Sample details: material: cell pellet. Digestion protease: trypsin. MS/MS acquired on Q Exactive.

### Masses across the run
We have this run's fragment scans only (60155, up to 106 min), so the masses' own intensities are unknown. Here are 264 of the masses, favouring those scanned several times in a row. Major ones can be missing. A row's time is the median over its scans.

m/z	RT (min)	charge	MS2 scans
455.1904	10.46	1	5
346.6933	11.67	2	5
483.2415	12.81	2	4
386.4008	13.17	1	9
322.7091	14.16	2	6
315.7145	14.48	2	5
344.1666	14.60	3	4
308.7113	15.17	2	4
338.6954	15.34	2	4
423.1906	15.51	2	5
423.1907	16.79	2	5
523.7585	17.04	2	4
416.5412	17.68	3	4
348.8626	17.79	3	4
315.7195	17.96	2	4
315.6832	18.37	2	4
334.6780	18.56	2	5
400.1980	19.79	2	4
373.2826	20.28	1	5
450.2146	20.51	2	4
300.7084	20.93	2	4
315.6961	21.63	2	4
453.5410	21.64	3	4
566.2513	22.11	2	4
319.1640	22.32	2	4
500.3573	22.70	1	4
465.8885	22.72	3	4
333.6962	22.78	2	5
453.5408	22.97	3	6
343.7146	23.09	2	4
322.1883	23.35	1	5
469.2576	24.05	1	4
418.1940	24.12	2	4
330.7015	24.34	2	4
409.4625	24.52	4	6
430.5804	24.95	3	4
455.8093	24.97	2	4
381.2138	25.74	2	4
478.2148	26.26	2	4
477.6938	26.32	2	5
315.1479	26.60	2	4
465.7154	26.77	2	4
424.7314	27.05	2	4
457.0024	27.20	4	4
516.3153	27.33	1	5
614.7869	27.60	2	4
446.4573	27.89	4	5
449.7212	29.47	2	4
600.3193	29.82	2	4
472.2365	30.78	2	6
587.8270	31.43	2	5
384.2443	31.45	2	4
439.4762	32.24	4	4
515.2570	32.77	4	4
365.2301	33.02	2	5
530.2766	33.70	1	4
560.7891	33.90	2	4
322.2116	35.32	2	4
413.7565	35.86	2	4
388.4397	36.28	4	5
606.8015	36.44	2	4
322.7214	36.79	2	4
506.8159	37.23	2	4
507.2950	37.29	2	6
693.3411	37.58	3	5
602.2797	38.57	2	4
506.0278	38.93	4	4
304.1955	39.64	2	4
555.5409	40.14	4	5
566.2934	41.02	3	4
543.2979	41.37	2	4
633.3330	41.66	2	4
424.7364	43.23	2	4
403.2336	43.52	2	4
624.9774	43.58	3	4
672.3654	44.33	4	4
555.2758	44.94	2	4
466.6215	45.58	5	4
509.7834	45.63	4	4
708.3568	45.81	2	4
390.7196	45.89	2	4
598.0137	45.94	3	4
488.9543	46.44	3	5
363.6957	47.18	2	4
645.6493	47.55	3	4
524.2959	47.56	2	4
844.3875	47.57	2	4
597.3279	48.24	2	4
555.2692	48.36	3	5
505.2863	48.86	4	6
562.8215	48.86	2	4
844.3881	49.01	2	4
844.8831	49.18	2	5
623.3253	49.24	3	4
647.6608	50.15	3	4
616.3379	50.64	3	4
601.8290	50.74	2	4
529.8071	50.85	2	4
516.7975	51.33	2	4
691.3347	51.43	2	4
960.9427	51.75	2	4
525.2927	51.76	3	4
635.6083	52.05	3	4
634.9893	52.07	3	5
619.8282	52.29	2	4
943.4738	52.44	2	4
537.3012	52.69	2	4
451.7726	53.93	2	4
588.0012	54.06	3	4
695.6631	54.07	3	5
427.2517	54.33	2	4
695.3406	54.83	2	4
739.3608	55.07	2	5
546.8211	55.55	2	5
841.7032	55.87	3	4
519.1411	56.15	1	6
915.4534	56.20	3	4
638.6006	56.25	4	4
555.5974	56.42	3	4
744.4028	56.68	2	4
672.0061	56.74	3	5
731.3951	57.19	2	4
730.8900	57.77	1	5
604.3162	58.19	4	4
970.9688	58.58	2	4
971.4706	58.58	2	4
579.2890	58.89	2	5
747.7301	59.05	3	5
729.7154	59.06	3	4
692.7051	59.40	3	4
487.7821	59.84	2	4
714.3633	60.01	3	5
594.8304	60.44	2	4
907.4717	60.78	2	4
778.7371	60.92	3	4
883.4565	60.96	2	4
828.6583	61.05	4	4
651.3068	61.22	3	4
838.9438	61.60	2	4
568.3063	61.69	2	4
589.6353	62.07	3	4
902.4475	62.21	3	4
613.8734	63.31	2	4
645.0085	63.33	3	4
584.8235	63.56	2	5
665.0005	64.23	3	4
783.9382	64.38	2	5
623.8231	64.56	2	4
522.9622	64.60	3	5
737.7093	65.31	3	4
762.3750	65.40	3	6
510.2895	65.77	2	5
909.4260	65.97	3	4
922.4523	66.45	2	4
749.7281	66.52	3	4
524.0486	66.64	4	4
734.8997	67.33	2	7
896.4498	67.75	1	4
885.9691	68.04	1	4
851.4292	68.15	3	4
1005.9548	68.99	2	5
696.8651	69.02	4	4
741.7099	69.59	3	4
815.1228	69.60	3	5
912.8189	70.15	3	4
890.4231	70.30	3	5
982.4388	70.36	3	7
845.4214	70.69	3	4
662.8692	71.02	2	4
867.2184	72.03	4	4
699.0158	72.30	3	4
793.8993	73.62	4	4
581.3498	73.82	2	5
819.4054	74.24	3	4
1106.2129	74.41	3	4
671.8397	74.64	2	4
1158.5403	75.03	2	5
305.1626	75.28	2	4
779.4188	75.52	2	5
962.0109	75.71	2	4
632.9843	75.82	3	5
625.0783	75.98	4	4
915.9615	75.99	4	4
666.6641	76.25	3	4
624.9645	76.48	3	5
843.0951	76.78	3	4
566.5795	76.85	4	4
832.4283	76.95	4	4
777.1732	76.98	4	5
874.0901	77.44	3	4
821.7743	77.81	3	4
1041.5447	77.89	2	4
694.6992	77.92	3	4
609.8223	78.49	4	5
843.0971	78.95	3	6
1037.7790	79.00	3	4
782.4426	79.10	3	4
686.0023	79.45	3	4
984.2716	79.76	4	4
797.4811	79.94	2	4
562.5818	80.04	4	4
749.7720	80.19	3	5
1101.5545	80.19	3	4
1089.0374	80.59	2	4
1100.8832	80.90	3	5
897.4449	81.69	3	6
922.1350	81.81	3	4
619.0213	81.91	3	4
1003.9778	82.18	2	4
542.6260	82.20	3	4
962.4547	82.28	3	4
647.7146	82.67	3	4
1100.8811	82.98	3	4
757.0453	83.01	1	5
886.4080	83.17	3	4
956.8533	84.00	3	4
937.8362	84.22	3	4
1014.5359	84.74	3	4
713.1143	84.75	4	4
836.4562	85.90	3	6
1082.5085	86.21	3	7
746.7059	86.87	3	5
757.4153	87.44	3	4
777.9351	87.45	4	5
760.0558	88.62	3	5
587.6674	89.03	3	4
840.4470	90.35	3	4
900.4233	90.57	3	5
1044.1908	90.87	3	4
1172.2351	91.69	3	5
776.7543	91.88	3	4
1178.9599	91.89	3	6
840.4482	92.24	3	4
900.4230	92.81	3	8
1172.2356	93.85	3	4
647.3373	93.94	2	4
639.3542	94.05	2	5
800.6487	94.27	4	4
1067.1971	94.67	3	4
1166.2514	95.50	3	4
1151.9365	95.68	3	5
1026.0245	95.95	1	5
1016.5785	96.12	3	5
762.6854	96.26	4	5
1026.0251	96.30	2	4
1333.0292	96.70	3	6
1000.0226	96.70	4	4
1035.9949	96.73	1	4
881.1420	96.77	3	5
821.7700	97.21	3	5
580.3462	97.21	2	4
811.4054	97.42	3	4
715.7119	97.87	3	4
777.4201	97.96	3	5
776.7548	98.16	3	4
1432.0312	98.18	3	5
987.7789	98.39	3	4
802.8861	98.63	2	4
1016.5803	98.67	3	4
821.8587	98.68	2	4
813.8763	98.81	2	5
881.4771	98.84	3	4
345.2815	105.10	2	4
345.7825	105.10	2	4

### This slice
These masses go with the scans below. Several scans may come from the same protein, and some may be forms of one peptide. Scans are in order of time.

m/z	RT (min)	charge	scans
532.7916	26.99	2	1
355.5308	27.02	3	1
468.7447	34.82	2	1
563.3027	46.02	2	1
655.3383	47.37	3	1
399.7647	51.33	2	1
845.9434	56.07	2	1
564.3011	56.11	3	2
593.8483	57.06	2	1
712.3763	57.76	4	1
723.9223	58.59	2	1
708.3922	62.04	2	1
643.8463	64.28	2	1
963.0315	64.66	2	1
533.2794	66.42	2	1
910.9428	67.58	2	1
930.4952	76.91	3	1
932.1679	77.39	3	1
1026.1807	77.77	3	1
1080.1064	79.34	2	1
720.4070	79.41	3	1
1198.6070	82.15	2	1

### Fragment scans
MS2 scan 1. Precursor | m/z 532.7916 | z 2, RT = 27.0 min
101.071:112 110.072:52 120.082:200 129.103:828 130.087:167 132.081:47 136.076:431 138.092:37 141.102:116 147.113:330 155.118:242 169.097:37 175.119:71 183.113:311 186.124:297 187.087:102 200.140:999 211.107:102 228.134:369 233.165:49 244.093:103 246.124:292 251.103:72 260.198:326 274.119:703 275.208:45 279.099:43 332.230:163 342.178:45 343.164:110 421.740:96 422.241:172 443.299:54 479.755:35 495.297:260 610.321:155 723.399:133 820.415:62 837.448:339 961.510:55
Top candidate: NLNIDYGKK
Confidence: 0.99
Protein: S-adenosyl-l-methionine hydroxide adenosyltransferase family protein (FUT82_00160, A0AAE6IR48, Treponema phagedenis)
Ion assignments:
101.071 112 ?
110.072 52 ?
120.082 200 ?
129.103 828 y1-H2O
130.087 167 y1-NH3
132.081 47 ?
136.076 431 immonium Y
138.092 37 ?
141.102 116 ?
147.113 330 y1
155.118 242 ?
169.097 37 ?
175.119 71 ?
183.113 311 ?
186.124 297 int. GK
187.087 102 ?
200.140 999 a2
211.107 102 b2-NH3
228.134 369 b2
233.165 49 ?
244.093 103 ?
246.124 292 ?
251.103 72 int. DY-CO
260.198 326 ?
274.119 703 ?
275.208 45 y2
279.099 43 int. DY
332.230 163 y3
342.178 45 b3
343.164 110 int. NID
421.740 96 ?
422.241 172 ?
443.299 54 ?
479.755 35 ?
495.297 260 y4
610.321 155 y5
723.399 133 y6
820.415 62 y7-NH3
837.448 339 y7
961.510 55 ?

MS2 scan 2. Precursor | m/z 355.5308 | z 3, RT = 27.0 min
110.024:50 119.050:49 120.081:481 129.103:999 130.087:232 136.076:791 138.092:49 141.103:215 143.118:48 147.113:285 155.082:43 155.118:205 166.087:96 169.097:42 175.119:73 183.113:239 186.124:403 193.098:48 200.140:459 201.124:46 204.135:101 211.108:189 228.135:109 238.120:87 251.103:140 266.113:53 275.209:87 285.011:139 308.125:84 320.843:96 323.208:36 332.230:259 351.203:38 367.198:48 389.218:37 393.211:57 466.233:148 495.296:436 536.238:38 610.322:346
Same neutral mass as scan 1, at another charge and at about the same time. Recurring here: scan 1's b2, y1, y2, y3, y4 and y5.
Top candidate: NLNIDYGKK
Confidence: 0.99
Protein: S-adenosyl-l-methionine hydroxide adenosyltransferase family protein (FUT82_00160, A0AAE6IR48, Treponema phagedenis)
Ion assignments:
110.024 50 ?
119.050 49 ?
120.081 481 ?
129.103 999 y1-H2O
130.087 232 y1-NH3
136.076 791 immonium Y
138.092 49 ?
141.103 215 ?
143.118 48 ?
147.113 285 y1
155.082 43 ?
155.118 205 ?
166.087 96 ?
169.097 42 ?
175.119 73 ?
183.113 239 ?
186.124 403 int. GK
193.098 48 ?
200.140 459 a2
201.124 46 ?
204.135 101 ?
211.108 189 b2-NH3
228.135 109 b2
238.120 87 ?
251.103 140 ?
266.113 53 ?
275.209 87 y2
285.011 139 ?
308.125 84 ?
320.843 96 ?
323.208 36 ?
332.230 259 y3
351.203 38 ?
367.198 48 ?
389.218 37 ?
393.211 57 ?
466.233 148 ?
495.296 436 y4
536.238 38 ?
610.322 346 y5

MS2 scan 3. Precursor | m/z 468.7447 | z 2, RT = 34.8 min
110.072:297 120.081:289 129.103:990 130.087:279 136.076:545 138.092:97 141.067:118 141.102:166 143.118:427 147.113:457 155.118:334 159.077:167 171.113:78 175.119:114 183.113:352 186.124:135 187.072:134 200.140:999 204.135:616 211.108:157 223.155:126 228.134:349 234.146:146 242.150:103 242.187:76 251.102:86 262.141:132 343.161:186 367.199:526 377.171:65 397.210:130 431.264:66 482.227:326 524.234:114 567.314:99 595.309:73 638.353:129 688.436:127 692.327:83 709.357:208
Compared with scan 1, the neutral mass is about 128.09 Da lighter. Recurring here: that scan's b2 and y1. Moved by the same mass: that scan's y3 to 204.135 (y2 here), y4 to 367.199 (y3 here), y5 to 482.227 (y4 here), y6 to 595.309 (y5 here), y7 to 709.357 (y6 here).
Top candidate: NLNIDYGK
Confidence: 0.99
Protein: S-adenosyl-l-methionine hydroxide adenosyltransferase family protein (FUT82_00160, A0AAE6IR48, Treponema phagedenis)
Ion assignments:
110.072 297 ?
120.081 289 ?
129.103 990 y1-H2O
130.087 279 y1-NH3
136.076 545 immonium Y
138.092 97 ?
141.067 118 ?
141.102 166 ?
143.118 427 ?
147.113 457 y1
155.118 334 ?
159.077 167 ?
171.113 78 ?
175.119 114 ?
183.113 352 ?
186.124 135 y2-H2O
187.072 134 ?
200.140 999 a2
204.135 616 y2
211.108 157 b2-NH3
223.155 126 ?
228.134 349 b2
234.146 146 ?
242.150 103 ?
242.187 76 ?
251.102 86 ?
262.141 132 ?
343.161 186 int. NID
367.199 526 y3
377.171 65 ?
397.210 130 ?
431.264 66 ?
482.227 326 y4
524.234 114 ?
567.314 99 ?
595.309 73 y5
638.353 129 ?
688.436 127 ?
692.327 83 y6-NH3
709.357 208 y6

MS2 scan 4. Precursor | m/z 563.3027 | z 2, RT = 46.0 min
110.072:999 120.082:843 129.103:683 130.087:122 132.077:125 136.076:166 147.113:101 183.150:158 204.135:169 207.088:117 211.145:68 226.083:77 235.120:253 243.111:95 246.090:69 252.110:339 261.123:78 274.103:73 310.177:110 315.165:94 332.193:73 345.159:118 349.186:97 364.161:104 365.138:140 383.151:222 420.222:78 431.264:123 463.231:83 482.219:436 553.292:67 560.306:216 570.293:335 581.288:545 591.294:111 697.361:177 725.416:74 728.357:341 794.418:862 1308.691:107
Top candidate: NQISIPYYK
Confidence: 0.90
Protein: Phosphoenolpyruvate-protein phosphotransferase (ptsP, A0A0B7H0V0, Treponema phagedenis)
Ion assignments:
110.072 999 ?
120.082 843 ?
129.103 683 y1-H2O
130.087 122 y1-NH3
132.077 125 ?
136.076 166 immonium Y
147.113 101 y1
183.150 158 ?
204.135 169 ?
207.088 117 ?
211.145 68 ?
226.083 77 b2-NH3
235.120 253 ?
243.111 95 b2
246.090 69 ?
252.110 339 ?
261.123 78 ?
274.103 73 ?
310.177 110 y2
315.165 94 ?
332.193 73 ?
345.159 118 ?
349.186 97 ?
364.161 104 ?
365.138 140 ?
383.151 222 ?
420.222 78 ?
431.264 123 ?
463.231 83 ?
482.219 436 ?
553.292 67 ?
560.306 216 ?
570.293 335 y4
581.288 545 ?
591.294 111 ?
697.361 177 ?
725.416 74 ?
728.357 341 ?
794.418 862 ?
1308.691 107 ?
Likely co-fragmented peptide: HNMVVFPLKDGTIPHEVQGK (4+), giving 204.135 -> y2, 252.110 -> b2, 332.193 -> y3, 383.151 -> b3, 431.264 -> y4, 482.219 -> b4, 560.306 -> y5, 581.288 -> b5, 697.361 -> y6, 728.357 -> b6, 794.418 -> y7, 1308.691 -> y12

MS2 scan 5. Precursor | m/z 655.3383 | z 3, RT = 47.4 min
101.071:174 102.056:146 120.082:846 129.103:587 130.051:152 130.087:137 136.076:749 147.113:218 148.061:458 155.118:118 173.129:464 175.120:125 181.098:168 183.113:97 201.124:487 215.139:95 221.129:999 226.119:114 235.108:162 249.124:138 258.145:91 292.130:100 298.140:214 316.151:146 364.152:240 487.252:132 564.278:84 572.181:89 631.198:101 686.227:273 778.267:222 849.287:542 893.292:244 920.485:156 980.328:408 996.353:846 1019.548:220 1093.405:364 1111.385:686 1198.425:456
Top candidate: TFDIGADKTIDGQAALAEK
Confidence: 0.60
Protein: Phosphoenolpyruvate-protein phosphotransferase (ptsP, A0A0B7H0V0, Treponema phagedenis), if the peptide is right
Ion assignments:
101.071 174 immonium Q
102.056 146 immonium E
120.082 846 immonium F
129.103 587 y1-H2O
130.051 152 ?
130.087 137 y1-NH3
136.076 749 ?
147.113 218 y1
148.061 458 ?
155.118 118 ?
173.129 464 ?
175.120 125 ?
181.098 168 ?
183.113 97 ?
201.124 487 ?
215.139 95 ?
221.129 999 a2
226.119 114 ?
235.108 162 ?
249.124 138 b2
258.145 91 y2-H2O
292.130 100 ?
298.140 214 ?
316.151 146 ?
364.152 240 b3
487.252 132 ?
564.278 84 ?
572.181 89 ?
631.198 101 ?
686.227 273 ?
778.267 222 ?
849.287 542 ?
893.292 244 ?
920.485 156 ?
980.328 408 ?
996.353 846 ?
1019.548 220 ?
1093.405 364 ?
1111.385 686 ?
1198.425 456 ?

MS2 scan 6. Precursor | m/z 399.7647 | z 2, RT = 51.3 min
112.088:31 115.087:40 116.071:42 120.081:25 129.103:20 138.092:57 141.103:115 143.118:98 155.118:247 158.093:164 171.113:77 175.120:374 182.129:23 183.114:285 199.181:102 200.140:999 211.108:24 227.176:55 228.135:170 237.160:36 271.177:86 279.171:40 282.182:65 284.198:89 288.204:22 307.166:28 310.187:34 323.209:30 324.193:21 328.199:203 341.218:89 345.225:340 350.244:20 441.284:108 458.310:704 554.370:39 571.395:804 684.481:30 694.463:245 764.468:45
Top candidate: NLLLGLR
Confidence: 0.98
Protein: Phosphoenolpyruvate-protein phosphotransferase (ptsP, A0A0B7H0V0, Treponema phagedenis)
Ion assignments:
112.088 31 immonium R-NH3
115.087 40 ?
116.071 42 ?
120.081 25 ?
129.103 20 ?
138.092 57 ?
141.103 115 ?
143.118 98 int. LG-CO
155.118 247 ?
158.093 164 y1-NH3
171.113 77 int. LG
175.120 374 y1
182.129 23 ?
183.114 285 ?
199.181 102 int. LL-CO
200.140 999 a2
211.108 24 b2-NH3
227.176 55 int. LL
228.135 170 b2
237.160 36 ?
271.177 86 y2-NH3
279.171 40 ?
282.182 65 ?
284.198 89 int. LLG
288.204 22 y2
307.166 28 ?
310.187 34 ?
323.209 30 b3-H2O
324.193 21 b3-NH3
328.199 203 y3-NH3
341.218 89 b3
345.225 340 y3
350.244 20 ?
441.284 108 y4-NH3
458.310 704 y4
554.370 39 y5-NH3
571.395 804 y5
684.481 30 y6
694.463 245 ?
764.468 45 ?

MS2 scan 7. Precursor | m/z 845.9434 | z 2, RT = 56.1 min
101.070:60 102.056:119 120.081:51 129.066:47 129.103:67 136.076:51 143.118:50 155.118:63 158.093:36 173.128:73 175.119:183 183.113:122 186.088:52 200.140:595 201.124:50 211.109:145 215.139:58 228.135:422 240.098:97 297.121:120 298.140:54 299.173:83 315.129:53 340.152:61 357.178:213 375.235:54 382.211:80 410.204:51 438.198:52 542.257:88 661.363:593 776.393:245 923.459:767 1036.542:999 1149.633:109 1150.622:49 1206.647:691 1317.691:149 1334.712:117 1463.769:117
Top candidate: NLEQGIIFDSAQTVR
Confidence: 0.99
Protein: Uncharacterized protein (TPHV1_30062, A0A0B7GX59, Treponema phagedenis)
Ion assignments:
101.070 60 immonium Q
102.056 119 immonium E
120.081 51 immonium F
129.066 47 ?
129.103 67 ?
136.076 51 ?
143.118 50 ?
155.118 63 ?
158.093 36 y1-NH3
173.128 73 int. TV-CO
175.119 183 y1
183.113 122 int. TV-H2O
186.088 52 int. QG
200.140 595 a2
201.124 50 int. TV
211.109 145 b2-NH3
215.139 58 ?
228.135 422 b2
240.098 97 ?
297.121 120 int. EQG-H2O
298.140 54 ?
299.173 83 int. QGI
315.129 53 int. EQG
340.152 61 b3-NH3
357.178 213 b3
375.235 54 y3
382.211 80 ?
410.204 51 ?
438.198 52 ?
542.257 88 b5
661.363 593 y6
776.393 245 y7
923.459 767 y8
1036.542 999 y9
1149.633 109 y10
1150.622 49 ?
1206.647 691 y11
1317.691 149 y12-NH3
1334.712 117 y12
1463.769 117 y13

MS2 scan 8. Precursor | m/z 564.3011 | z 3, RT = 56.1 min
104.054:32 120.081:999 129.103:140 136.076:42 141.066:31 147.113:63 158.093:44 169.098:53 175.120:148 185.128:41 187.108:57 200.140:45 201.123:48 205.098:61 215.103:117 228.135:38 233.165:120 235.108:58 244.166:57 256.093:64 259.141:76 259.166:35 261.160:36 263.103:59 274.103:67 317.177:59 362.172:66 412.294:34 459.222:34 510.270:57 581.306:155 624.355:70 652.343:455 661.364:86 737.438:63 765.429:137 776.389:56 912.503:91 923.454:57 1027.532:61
Same neutral mass as scan 7, in a different charge state and at about the same time. Shared peaks include that scan's b2, y1, y6, y7 and y8.
Top candidate: NLEQGIIFDSAQTVR
Confidence: 0.90
Protein: Uncharacterized protein (TPHV1_30062, A0A0B7GX59, Treponema phagedenis)
Ion assignments:
104.054 32 ?
120.081 999 immonium F
129.103 140 ?
136.076 42 ?
141.066 31 ?
147.113 63 ?
158.093 44 y1-NH3
169.098 53 ?
175.120 148 y1
185.128 41 ?
187.108 57 ?
200.140 45 a2
201.123 48 ?
205.098 61 ?
215.103 117 ?
228.135 38 b2
233.165 120 ?
235.108 58 ?
244.166 57 ?
256.093 64 int. DSA-H2O
259.141 76 ?
259.166 35 ?
261.160 36 ?
263.103 59 ?
274.103 67 int. DSA
317.177 59 ?
362.172 66 ?
412.294 34 ?
459.222 34 ?
510.270 57 ?
581.306 155 ?
624.355 70 ?
652.343 455 ?
661.364 86 y6
737.438 63 ?
765.429 137 ?
776.389 56 y7
912.503 91 ?
923.454 57 y8
1027.532 61 ?
Likely co-fragmented peptide: VDFIAASFTR (2+), giving 215.103 -> b2, 362.172 -> b3, 510.270 -> y4, 581.306 -> y5, 652.343 -> y6, 765.429 -> y7

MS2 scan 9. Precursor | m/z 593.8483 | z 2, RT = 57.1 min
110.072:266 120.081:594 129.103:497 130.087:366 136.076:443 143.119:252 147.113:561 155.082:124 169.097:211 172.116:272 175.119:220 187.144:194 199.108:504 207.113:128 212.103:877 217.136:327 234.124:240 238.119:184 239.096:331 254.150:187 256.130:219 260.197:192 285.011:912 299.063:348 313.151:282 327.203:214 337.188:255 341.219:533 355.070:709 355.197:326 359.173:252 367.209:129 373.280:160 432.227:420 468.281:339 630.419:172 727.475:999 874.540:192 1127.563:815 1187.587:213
Top candidate: TPNFPASVLLK
Confidence: 0.99
Protein: ABC transporter permease (FUT82_05930, A0AAE6ITF4, Treponema phagedenis)
Ion assignments:
110.072 266 ?
120.081 594 immonium F
129.103 497 y1-H2O
130.087 366 y1-NH3
136.076 443 ?
143.119 252 ?
147.113 561 y1
155.082 124 ?
169.097 211 ?
172.116 272 ?
175.119 220 ?
187.144 194 ?
199.108 504 b2
207.113 128 ?
212.103 877 ?
217.136 327 ?
234.124 240 ?
238.119 184 int. PAS-H2O
239.096 331 ?
254.150 187 ?
256.130 219 int. PAS
260.197 192 y2
285.011 912 ?
299.063 348 ?
313.151 282 b3
327.203 214 ?
337.188 255 ?
341.219 533 ?
355.070 709 ?
355.197 326 int. PASV
359.173 252 int. PNF
367.209 129 ?
373.280 160 y3
432.227 420 ?
468.281 339 int. PASVL
630.419 172 y6
727.475 999 y7
874.540 192 y8
1127.563 815 ?
1187.587 213 ?

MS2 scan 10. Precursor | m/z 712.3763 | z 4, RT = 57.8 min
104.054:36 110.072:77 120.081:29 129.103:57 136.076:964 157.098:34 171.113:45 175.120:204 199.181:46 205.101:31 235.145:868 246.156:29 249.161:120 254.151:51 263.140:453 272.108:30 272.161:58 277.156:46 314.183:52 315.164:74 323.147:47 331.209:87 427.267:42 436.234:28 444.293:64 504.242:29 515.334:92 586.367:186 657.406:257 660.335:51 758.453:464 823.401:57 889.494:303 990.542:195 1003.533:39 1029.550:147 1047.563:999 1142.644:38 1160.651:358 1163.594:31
Top candidate: QGHIIVTPDNGTLTHVNLLYGVEEAR
Confidence: 0.90
Protein: S-adenosyl-l-methionine hydroxide adenosyltransferase family protein (FUT82_00160, A0AAE6IR48, Treponema phagedenis)
Ion assignments:
104.054 36 ?
110.072 77 immonium H
120.081 29 ?
129.103 57 ?
136.076 964 immonium Y
157.098 34 ?
171.113 45 ?
175.120 204 y1
199.181 46 ?
205.101 31 ?
235.145 868 ?
246.156 29 y2
249.161 120 ?
254.151 51 int. GTL-H2O
263.140 453 ?
272.108 30 ?
272.161 58 int. GTL
277.156 46 ?
314.183 52 ?
315.164 74 ?
323.147 47 b3
331.209 87 ?
427.267 42 ?
436.234 28 b4
444.293 64 ?
504.242 29 y4
515.334 92 ?
586.367 186 ?
657.406 257 ?
660.335 51 y6
758.453 464 ?
823.401 57 y7
889.494 303 ?
990.542 195 ?
1003.533 39 b19-H2O^2
1029.550 147 ?
1047.563 999 ?
1142.644 38 ?
1160.651 358 ?
1163.594 31 y10
Likely co-fragmented peptide: VYIGTMTAAALGVR (2+), giving 263.140 -> b2, 331.209 -> y3, 444.293 -> y4, 515.334 -> y5, 586.367 -> y6, 657.406 -> y7, 758.453 -> y8, 889.494 -> y9, 990.542 -> y10, 1047.563 -> y11, 1160.651 -> y12

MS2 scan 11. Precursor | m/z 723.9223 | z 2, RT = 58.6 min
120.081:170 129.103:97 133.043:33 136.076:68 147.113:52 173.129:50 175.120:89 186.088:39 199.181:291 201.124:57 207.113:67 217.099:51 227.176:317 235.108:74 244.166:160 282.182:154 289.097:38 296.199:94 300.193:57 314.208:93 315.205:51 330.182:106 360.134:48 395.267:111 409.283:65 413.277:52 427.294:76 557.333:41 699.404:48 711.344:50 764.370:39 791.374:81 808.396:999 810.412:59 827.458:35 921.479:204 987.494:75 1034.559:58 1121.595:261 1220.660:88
Top candidate: ILVSLIPGTNTYR
Confidence: 0.99
Protein: ABC transporter permease (FUT82_05930, A0AAE6ITF4, Treponema phagedenis)
Ion assignments:
120.081 170 ?
129.103 97 ?
133.043 33 ?
136.076 68 immonium Y
147.113 52 ?
173.129 50 int. SL-CO
175.120 89 y1
186.088 39 ?
199.181 291 a2
201.124 57 int. SL
207.113 67 ?
217.099 51 ?
227.176 317 b2
235.108 74 ?
244.166 160 ?
282.182 154 int. LVS-H2O
289.097 38 ?
296.199 94 int. SLI-H2O
300.193 57 int. LVS
314.208 93 int. SLI
315.205 51 ?
330.182 106 ?
360.134 48 ?
395.267 111 b4-H2O
409.283 65 ?
413.277 52 b4
427.294 76 ?
557.333 41 ?
699.404 48 ?
711.344 50 y6
764.370 39 ?
791.374 81 y7-NH3
808.396 999 y7
810.412 59 ?
827.458 35 ?
921.479 204 y8
987.494 75 ?
1034.559 58 y9
1121.595 261 y10
1220.660 88 y11

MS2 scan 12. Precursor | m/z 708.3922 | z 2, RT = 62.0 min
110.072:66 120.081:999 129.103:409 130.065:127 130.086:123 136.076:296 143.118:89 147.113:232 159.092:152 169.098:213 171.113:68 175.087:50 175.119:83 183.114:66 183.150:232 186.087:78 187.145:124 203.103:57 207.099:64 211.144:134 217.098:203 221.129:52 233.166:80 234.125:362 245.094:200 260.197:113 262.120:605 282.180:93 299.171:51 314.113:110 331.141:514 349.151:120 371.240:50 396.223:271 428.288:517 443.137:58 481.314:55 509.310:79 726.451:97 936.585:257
Top candidate: NFSMPIGQIPAIK
Confidence: 0.99
Protein: Phosphoenolpyruvate-protein phosphotransferase (ptsP, A0A0B7H0V0, Treponema phagedenis)
Ion assignments:
110.072 66 ?
120.081 999 immonium F
129.103 409 y1-H2O
130.065 127 ?
130.086 123 y1-NH3
136.076 296 ?
143.118 89 int. IG-CO
147.113 232 y1
159.092 152 ?
169.098 213 int. PA
171.113 68 int. IG
175.087 50 ?
175.119 83 ?
183.114 66 ?
183.150 232 int. PI-CO
186.087 78 int. GQ
187.145 124 ?
203.103 57 ?
207.099 64 ?
211.144 134 int. PI
217.098 203 ?
221.129 52 ?
233.166 80 ?
234.125 362 a2
245.094 200 b2-NH3
260.197 113 y2
262.120 605 b2
282.180 93 int. IPA
299.171 51 int. IGQ
314.113 110 ?
331.141 514 b3-H2O
349.151 120 b3
371.240 50 ?
396.223 271 int. PIGQ
428.288 517 y4
443.137 58 ?
481.314 55 ?
509.310 79 int. PIGQI
726.451 97 y7
936.585 257 y9

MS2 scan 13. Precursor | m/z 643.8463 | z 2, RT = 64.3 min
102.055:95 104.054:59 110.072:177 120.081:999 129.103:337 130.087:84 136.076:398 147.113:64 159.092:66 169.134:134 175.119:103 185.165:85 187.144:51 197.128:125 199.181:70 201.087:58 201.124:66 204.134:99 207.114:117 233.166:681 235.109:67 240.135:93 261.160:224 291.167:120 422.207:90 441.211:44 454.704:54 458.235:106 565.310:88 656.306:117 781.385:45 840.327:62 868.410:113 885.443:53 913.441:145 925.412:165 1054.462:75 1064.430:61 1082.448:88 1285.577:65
Top candidate: LFLGTVSFMSGK
Confidence: 0.99
Protein: Uncharacterized protein (TPHV1_30062, A0A0B7GX59, Treponema phagedenis)
Ion assignments:
102.055 95 ?
104.054 59 immonium M
110.072 177 ?
120.081 999 immonium F
129.103 337 y1-H2O
130.087 84 y1-NH3
136.076 398 ?
147.113 64 y1
159.092 66 ?
169.134 134 ?
175.119 103 ?
185.165 85 ?
187.144 51 ?
197.128 125 ?
199.181 70 ?
201.087 58 ?
201.124 66 int. TV
204.134 99 y2
207.114 117 int. SF-CO
233.166 681 a2
235.109 67 int. SF
240.135 93 ?
261.160 224 b2
291.167 120 y3
422.207 90 y4
441.211 44 ?
454.704 54 ?
458.235 106 ?
565.310 88 ?
656.306 117 y6
781.385 45 ?
840.327 62 ?
868.410 113 ?
885.443 53 ?
913.441 145 y9
925.412 165 ?
1054.462 75 ?
1064.430 61 ?
1082.448 88 ?
1285.577 65 ?

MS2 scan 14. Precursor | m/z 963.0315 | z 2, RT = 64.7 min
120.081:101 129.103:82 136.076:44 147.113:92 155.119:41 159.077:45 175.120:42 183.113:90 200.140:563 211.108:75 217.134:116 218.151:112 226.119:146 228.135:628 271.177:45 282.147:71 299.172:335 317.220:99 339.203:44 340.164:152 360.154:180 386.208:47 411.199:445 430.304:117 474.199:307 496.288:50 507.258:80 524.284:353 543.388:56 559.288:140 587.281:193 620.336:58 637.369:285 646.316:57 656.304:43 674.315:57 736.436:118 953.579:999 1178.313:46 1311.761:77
Top candidate: NLASPFDNIPQNAIIVAK
Confidence: 0.99
Protein: Phosphoenolpyruvate-protein phosphotransferase (ptsP, A0A0B7H0V0, Treponema phagedenis)
Ion assignments:
120.081 101 immonium F
129.103 82 y1-H2O
136.076 44 ?
147.113 92 y1
155.119 41 ?
159.077 45 int. AS
175.120 42 ?
183.113 90 ?
200.140 563 a2
211.108 75 b2-NH3
217.134 116 ?
218.151 112 y2
226.119 146 int. PQ
228.135 628 b2
271.177 45 a3
282.147 71 b3-NH3
299.172 335 b3
317.220 99 y3
339.203 44 int. IPQ
340.164 152 int. PQN
360.154 180 int. PFD
386.208 47 b4
411.199 445 int. PQNA
430.304 117 y4
474.199 307 int. PFDN
496.288 50 ?
507.258 80 ?
524.284 353 int. PQNAI
543.388 56 y5
559.288 140 ?
587.281 193 int. PFDNI
620.336 58 ?
637.369 285 int. PQNAII
646.316 57 ?
656.304 43 ?
674.315 57 ?
736.436 118 ?
953.579 999 y9
1178.313 46 ?
1311.761 77 ?

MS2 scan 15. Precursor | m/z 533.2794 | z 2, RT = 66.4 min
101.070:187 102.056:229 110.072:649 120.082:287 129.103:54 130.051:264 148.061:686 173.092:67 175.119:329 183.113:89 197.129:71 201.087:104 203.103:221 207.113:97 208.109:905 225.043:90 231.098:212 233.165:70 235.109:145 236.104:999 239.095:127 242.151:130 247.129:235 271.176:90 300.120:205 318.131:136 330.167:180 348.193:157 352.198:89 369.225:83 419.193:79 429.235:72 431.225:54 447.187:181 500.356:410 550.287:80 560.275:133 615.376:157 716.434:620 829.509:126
Top candidate: TESFLLQVE
Confidence: 0.99
Protein: Uncharacterized protein (TPHV1_30062, A0A0B7GX59, Treponema phagedenis)
Ion assignments:
101.070 187 immonium Q
102.056 229 immonium E
110.072 649 ?
120.082 287 immonium F
129.103 54 ?
130.051 264 y1-H2O
148.061 686 y1
173.092 67 ?
175.119 329 ?
183.113 89 ?
197.129 71 ?
201.087 104 ?
203.103 221 a2
207.113 97 ?
208.109 905 ?
225.043 90 ?
231.098 212 b2
233.165 70 ?
235.109 145 ?
236.104 999 ?
239.095 127 ?
242.151 130 ?
247.129 235 y2
271.176 90 ?
300.120 205 b3-H2O
318.131 136 b3
330.167 180 ?
348.193 157 int. SFL
352.198 89 ?
369.225 83 ?
419.193 79 ?
429.235 72 ?
431.225 54 ?
447.187 181 b4-H2O
500.356 410 ?
550.287 80 ?
560.275 133 b5-H2O
615.376 157 ?
716.434 620 ?
829.509 126 ?

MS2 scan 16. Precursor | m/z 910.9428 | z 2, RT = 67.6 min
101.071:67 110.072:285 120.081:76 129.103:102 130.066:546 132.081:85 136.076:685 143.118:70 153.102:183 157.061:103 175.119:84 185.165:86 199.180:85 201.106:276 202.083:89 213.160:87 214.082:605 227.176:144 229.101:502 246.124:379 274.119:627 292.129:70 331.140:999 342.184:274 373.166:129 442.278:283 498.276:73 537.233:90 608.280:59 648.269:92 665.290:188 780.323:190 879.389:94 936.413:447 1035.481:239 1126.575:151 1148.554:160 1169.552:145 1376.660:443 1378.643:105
Top candidate: SWGIPMIVGVDQC[Carbamidomethyl]TEK via the M+1 peak
Confidence: 0.99
Protein: Phosphoenolpyruvate-protein phosphotransferase (ptsP, A0A0B7H0V0, Treponema phagedenis)
Ion assignments:
101.071 67 immonium Q
110.072 285 ?
120.081 76 ?
129.103 102 y1-H2O
130.066 546 ?
132.081 85 ?
136.076 685 ?
143.118 70 ?
153.102 183 ?
157.061 103 ?
175.119 84 ?
185.165 86 int. IV-CO
199.180 85 ?
201.106 276 int. PM-CO
202.083 89 ?
213.160 87 int. IV
214.082 605 ?
227.176 144 ?
229.101 502 int. PM
246.124 379 a2
274.119 627 b2
292.129 70 ?
331.140 999 b3
342.184 274 int. IPM
373.166 129 ?
442.278 283 ?
498.276 73 int. PMIVG
537.233 90 y4
608.280 59 ?
648.269 92 y5-NH3
665.290 188 y5
780.323 190 y6
879.389 94 y7
936.413 447 y8
1035.481 239 y9
1126.575 151 ?
1148.554 160 y10
1169.552 145 ?
1376.660 443 y12
1378.643 105 ?

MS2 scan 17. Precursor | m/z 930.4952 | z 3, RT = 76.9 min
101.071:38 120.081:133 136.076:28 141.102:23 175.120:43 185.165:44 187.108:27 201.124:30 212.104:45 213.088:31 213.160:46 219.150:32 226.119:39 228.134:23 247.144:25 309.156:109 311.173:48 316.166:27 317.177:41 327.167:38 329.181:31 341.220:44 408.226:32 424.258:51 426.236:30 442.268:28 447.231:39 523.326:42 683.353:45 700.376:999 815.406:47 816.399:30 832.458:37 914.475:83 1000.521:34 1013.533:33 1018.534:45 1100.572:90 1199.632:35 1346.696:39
Top candidate: LVQTVQYWPAGTVFVSVVDPGVGTNR
Confidence: 0.99
Protein: S-adenosyl-l-methionine hydroxide adenosyltransferase family protein (FUT82_00160, A0AAE6IR48, Treponema phagedenis)
Ion assignments:
101.071 38 immonium Q
120.081 133 immonium F
136.076 28 immonium Y
141.102 23 ?
175.120 43 y1
185.165 44 a2
187.108 27 int. VS
201.124 30 int. TV
212.104 45 ?
213.088 31 int. DP
213.160 46 b2
219.150 32 int. VF-CO
226.119 39 int. PAG
228.134 23 int. VQ
247.144 25 int. VF
309.156 109 ?
311.173 48 int. PGVG
316.166 27 ?
317.177 41 ?
327.167 38 int. PAGT
329.181 31 int. VQT
341.220 44 b3
408.226 32 ?
424.258 51 b4-H2O
426.236 30 int. PAGTV
442.268 28 b4
447.231 39 y4
523.326 42 b5-H2O
683.353 45 y7-NH3
700.376 999 y7
815.406 47 y8
816.399 30 ?
832.458 37 b7
914.475 83 y9
1000.521 34 b8-H2O
1013.533 33 y10
1018.534 45 b8
1100.572 90 y11
1199.632 35 y12
1346.696 39 y13

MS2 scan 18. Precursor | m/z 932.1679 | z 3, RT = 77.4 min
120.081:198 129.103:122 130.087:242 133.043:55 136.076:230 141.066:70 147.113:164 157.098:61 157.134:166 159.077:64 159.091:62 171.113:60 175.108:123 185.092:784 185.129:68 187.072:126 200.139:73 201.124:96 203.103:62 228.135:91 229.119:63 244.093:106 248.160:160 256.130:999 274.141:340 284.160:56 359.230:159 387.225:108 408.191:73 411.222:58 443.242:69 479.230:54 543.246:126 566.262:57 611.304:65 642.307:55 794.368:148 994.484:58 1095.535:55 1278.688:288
Top candidate: TTAIIDAGEGLVIFDPSKELLAEYTK
Confidence: 0.90
Protein: Phosphoenolpyruvate-protein phosphotransferase (ptsP, A0A0B7H0V0, Treponema phagedenis)
Ion assignments:
120.081 198 immonium F
129.103 122 y1-H2O
130.087 242 y1-NH3
133.043 55 ?
136.076 230 immonium Y
141.066 70 ?
147.113 164 y1
157.098 61 ?
157.134 166 int. AI-CO
159.077 64 int. DA-CO
159.091 62 ?
171.113 60 int. GL
175.108 123 a2
185.092 784 b2-H2O
185.129 68 int. AI
187.072 126 int. DA
200.139 73 ?
201.124 96 int. ID-CO
203.103 62 b2
228.135 91 ?
229.119 63 int. ID
244.093 106 int. DAG
248.160 160 y2
256.130 999 b3-H2O
274.141 340 b3
284.160 56 ?
359.230 159 a4
387.225 108 b4
408.191 73 ?
411.222 58 y3
443.242 69 ?
479.230 54 ?
543.246 126 ?
566.262 57 ?
611.304 65 y5
642.307 55 ?
794.368 148 ?
994.484 58 ?
1095.535 55 ?
1278.688 288 y11
Likely co-fragmented peptide: LTSIEWGAFYDC[Carbamidomethyl]SGLTSIDLSAC[Carbamidomethyl]TK (3+), giving 408.191 -> y3, 479.230 -> y4, 566.262 -> y5, 794.368 -> y7, 994.484 -> y9, 1095.535 -> y10

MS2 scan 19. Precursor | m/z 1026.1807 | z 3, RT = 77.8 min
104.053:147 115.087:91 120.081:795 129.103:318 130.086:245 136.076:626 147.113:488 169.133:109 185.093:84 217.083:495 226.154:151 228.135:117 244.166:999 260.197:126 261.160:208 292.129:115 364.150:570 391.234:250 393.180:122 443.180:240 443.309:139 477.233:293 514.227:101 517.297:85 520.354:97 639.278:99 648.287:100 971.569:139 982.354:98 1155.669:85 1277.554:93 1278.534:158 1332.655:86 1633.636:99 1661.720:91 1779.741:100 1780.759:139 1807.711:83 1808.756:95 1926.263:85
Top candidate: SEFLILDNGNIPSEESQYQTYQFLLK
Confidence: 0.60
Protein: Phosphoenolpyruvate-protein phosphotransferase (ptsP, A0A0B7H0V0, Treponema phagedenis), if the peptide is right
Ion assignments:
104.053 147 ?
115.087 91 ?
120.081 795 immonium F
129.103 318 y1-H2O
130.086 245 y1-NH3
136.076 626 immonium Y
147.113 488 y1
169.133 109 ?
185.093 84 int. PS
217.083 495 b2
226.154 151 ?
228.135 117 int. NI
244.166 999 ?
260.197 126 y2
261.160 208 int. FL
292.129 115 int. QY
364.150 570 b3
391.234 250 ?
393.180 122 int. YQT
443.180 240 int. PSEE
443.309 139 ?
477.233 293 b4
514.227 101 ?
517.297 85 ?
520.354 97 y4
639.278 99 ?
648.287 100 ?
971.569 139 ?
982.354 98 ?
1155.669 85 ?
1277.554 93 ?
1278.534 158 ?
1332.655 86 ?
1633.636 99 ?
1661.720 91 ?
1779.741 100 ?
1780.759 139 ?
1807.711 83 ?
1808.756 95 ?
1926.263 85 ?

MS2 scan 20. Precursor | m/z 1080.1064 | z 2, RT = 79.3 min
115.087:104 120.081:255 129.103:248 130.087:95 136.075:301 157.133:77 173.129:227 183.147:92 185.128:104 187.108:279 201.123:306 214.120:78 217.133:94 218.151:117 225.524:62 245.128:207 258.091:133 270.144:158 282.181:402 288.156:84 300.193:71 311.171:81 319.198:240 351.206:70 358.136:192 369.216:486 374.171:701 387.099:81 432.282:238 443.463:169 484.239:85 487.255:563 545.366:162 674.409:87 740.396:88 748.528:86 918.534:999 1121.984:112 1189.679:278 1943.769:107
Top candidate: VSISINGADIGTIPFEIITAK
Confidence: 0.90
Protein: Uncharacterized protein (TPHV1_30062, A0A0B7GX59, Treponema phagedenis)
Ion assignments:
115.087 104 ?
120.081 255 immonium F
129.103 248 y1-H2O
130.087 95 y1-NH3
136.075 301 ?
157.133 77 ?
173.129 227 ?
183.147 92 ?
185.128 104 ?
187.108 279 b2
201.123 306 y2-NH3
214.120 78 ?
217.133 94 int. PF-CO
218.151 117 y2
225.524 62 ?
245.128 207 int. PF
258.091 133 ?
270.144 158 int. SIS-H2O
282.181 402 b3-H2O
288.156 84 int. SIS
300.193 71 b3
311.171 81 ?
319.198 240 y3
351.206 70 ?
358.136 192 int. NGAD
369.216 486 b4-H2O
374.171 701 int. PFE
387.099 81 ?
432.282 238 y4
443.463 169 ?
484.239 85 ?
487.255 563 int. IPFE
545.366 162 y5
674.409 87 y6
740.396 88 ?
748.528 86 ?
918.534 999 y8
1121.984 112 ?
1189.679 278 y11
1943.769 107 ?

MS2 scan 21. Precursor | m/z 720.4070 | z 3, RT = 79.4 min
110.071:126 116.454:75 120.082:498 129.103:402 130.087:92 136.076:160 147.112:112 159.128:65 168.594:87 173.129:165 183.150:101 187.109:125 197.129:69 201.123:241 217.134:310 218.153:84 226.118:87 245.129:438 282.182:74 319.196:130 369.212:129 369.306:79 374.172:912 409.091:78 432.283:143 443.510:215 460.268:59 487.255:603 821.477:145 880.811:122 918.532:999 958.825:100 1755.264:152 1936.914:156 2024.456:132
The same neutral mass as scan 20, at another charge and at about the same time. The peaks in common include scan 20's b2, y2, y3, y4 and y8.
Top candidate: VSISINGADIGTIPFEIITAK
Confidence: 0.90
Protein: Uncharacterized protein (TPHV1_30062, A0A0B7GX59, Treponema phagedenis)
Ion assignments:
110.071 126 ?
116.454 75 ?
120.082 498 immonium F
129.103 402 y1-H2O
130.087 92 y1-NH3
136.076 160 ?
147.112 112 y1
159.128 65 ?
168.594 87 ?
173.129 165 ?
183.150 101 ?
187.109 125 b2
197.129 69 ?
201.123 241 y2-NH3
217.134 310 ?
218.153 84 y2
226.118 87 ?
245.129 438 ?
282.182 74 b3-H2O
319.196 130 y3
369.212 129 b4-H2O
369.306 79 ?
374.172 912 int. PFE
409.091 78 ?
432.283 143 y4
443.510 215 ?
460.268 59 ?
487.255 603 int. IPFE
821.477 145 y7
880.811 122 ?
918.532 999 y8
958.825 100 ?
1755.264 152 ?
1936.914 156 ?
2024.456 132 ?

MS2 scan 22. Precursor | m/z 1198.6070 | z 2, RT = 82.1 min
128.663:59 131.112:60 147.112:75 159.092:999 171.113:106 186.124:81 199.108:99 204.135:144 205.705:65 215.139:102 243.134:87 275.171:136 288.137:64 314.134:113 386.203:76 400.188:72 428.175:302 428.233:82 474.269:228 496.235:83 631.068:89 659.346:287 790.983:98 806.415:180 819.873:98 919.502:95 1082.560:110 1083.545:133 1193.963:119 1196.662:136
Top candidate: LEWPTDNPTFLYLFGQAQAGK
Confidence: 0.90
Protein: Uncharacterized protein (TPHV1_30062, A0A0B7GX59, Treponema phagedenis)
Ion assignments:
128.663 59 ?
131.112 60 ?
147.112 75 y1
159.092 999 immonium W
171.113 106 int. PT-CO
186.124 81 y2-H2O
199.108 99 int. PT
204.135 144 y2
205.705 65 ?
215.139 102 a2
243.134 87 b2
275.171 136 y3
288.137 64 ?
314.134 113 int. PTD
386.203 76 y4-NH3
400.188 72 ?
428.175 302 int. PTDN
428.233 82 ?
474.269 228 y5
496.235 83 ?
631.068 89 ?
659.346 287 y7
790.983 98 ?
806.415 180 y8
819.873 98 ?
919.502 95 y9
1082.560 110 y10
1083.545 133 ?
1193.963 119 ?
1196.662 136 ?

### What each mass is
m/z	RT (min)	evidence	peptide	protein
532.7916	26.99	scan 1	NLNIDYGKK	S-adenosyl-l-methionine hydroxide adenosyltransferase family protein (A0AAE6IR48)
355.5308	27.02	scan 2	NLNIDYGKK	S-adenosyl-l-methionine hydroxide adenosyltransferase family protein (A0AAE6IR48)
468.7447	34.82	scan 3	NLNIDYGK	S-adenosyl-l-methionine hydroxide adenosyltransferase family protein (A0AAE6IR48)
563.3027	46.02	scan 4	NQISIPYYK	ptsP
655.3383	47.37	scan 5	TFDIGADKTIDGQAALAEK (uncertain)	ptsP, if the peptide is right
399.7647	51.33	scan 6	NLLLGLR	ptsP
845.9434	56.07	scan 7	NLEQGIIFDSAQTVR	Uncharacterized protein (A0A0B7GX59)
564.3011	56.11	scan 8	NLEQGIIFDSAQTVR	Uncharacterized protein (A0A0B7GX59)
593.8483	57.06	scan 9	TPNFPASVLLK	ABC transporter permease (A0AAE6ITF4)
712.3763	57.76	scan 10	QGHIIVTPDNGTLTHVNLLYGVEEAR	S-adenosyl-l-methionine hydroxide adenosyltransferase family protein (A0AAE6IR48)
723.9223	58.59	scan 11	ILVSLIPGTNTYR	ABC transporter permease (A0AAE6ITF4)
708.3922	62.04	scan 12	NFSMPIGQIPAIK	ptsP
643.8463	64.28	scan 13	LFLGTVSFMSGK	Uncharacterized protein (A0A0B7GX59)
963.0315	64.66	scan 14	NLASPFDNIPQNAIIVAK	ptsP
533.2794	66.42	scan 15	TESFLLQVE	Uncharacterized protein (A0A0B7GX59)
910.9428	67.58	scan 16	SWGIPMIVGVDQC[Carbamidomethyl]TEK via the M+1 peak	ptsP
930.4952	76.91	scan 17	LVQTVQYWPAGTVFVSVVDPGVGTNR	S-adenosyl-l-methionine hydroxide adenosyltransferase family protein (A0AAE6IR48)
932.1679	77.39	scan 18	TTAIIDAGEGLVIFDPSKELLAEYTK	ptsP
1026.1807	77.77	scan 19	SEFLILDNGNIPSEESQYQTYQFLLK (uncertain)	ptsP, if the peptide is right
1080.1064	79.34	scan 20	VSISINGADIGTIPFEIITAK	Uncharacterized protein (A0A0B7GX59)
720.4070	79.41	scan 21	VSISINGADIGTIPFEIITAK	Uncharacterized protein (A0A0B7GX59)
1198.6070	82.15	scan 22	LEWPTDNPTFLYLFGQAQAGK	Uncharacterized protein (A0A0B7GX59)

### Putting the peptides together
- Scans 1, 2, 3, 10 and 17: 4 peptides of S-adenosyl-l-methionine hydroxide adenosyltransferase family protein (FUT82_00160, A0AAE6IR48, Treponema phagedenis). These scans cover residues 57-82, 91-116 and 207-215 of its 287 residues.
- Scans 4, 6, 12, 14, 16 and 18: 6 peptides of Phosphoenolpyruvate-protein phosphotransferase (ptsP, A0A0B7H0V0, Treponema phagedenis). These scans cover residues 25-33, 151-168, 203-218, 223-248, 360-366 and 533-545 of its 587 residues. Scans 5 and 19 may belong here too.
- Scans 7, 8, 13, 15, 20, 21 and 22: 5 peptides of Uncharacterized protein (TPHV1_30062, A0A0B7GX59, Treponema phagedenis). These scans cover residues 19-54, 206-226, 249-260 and 276-284 of its 284 residues.
- Scans 9 and 11: 2 peptides of ABC transporter permease (FUT82_05930, A0AAE6ITF4, Treponema phagedenis). These scans cover residues 172-195 of its 372 residues.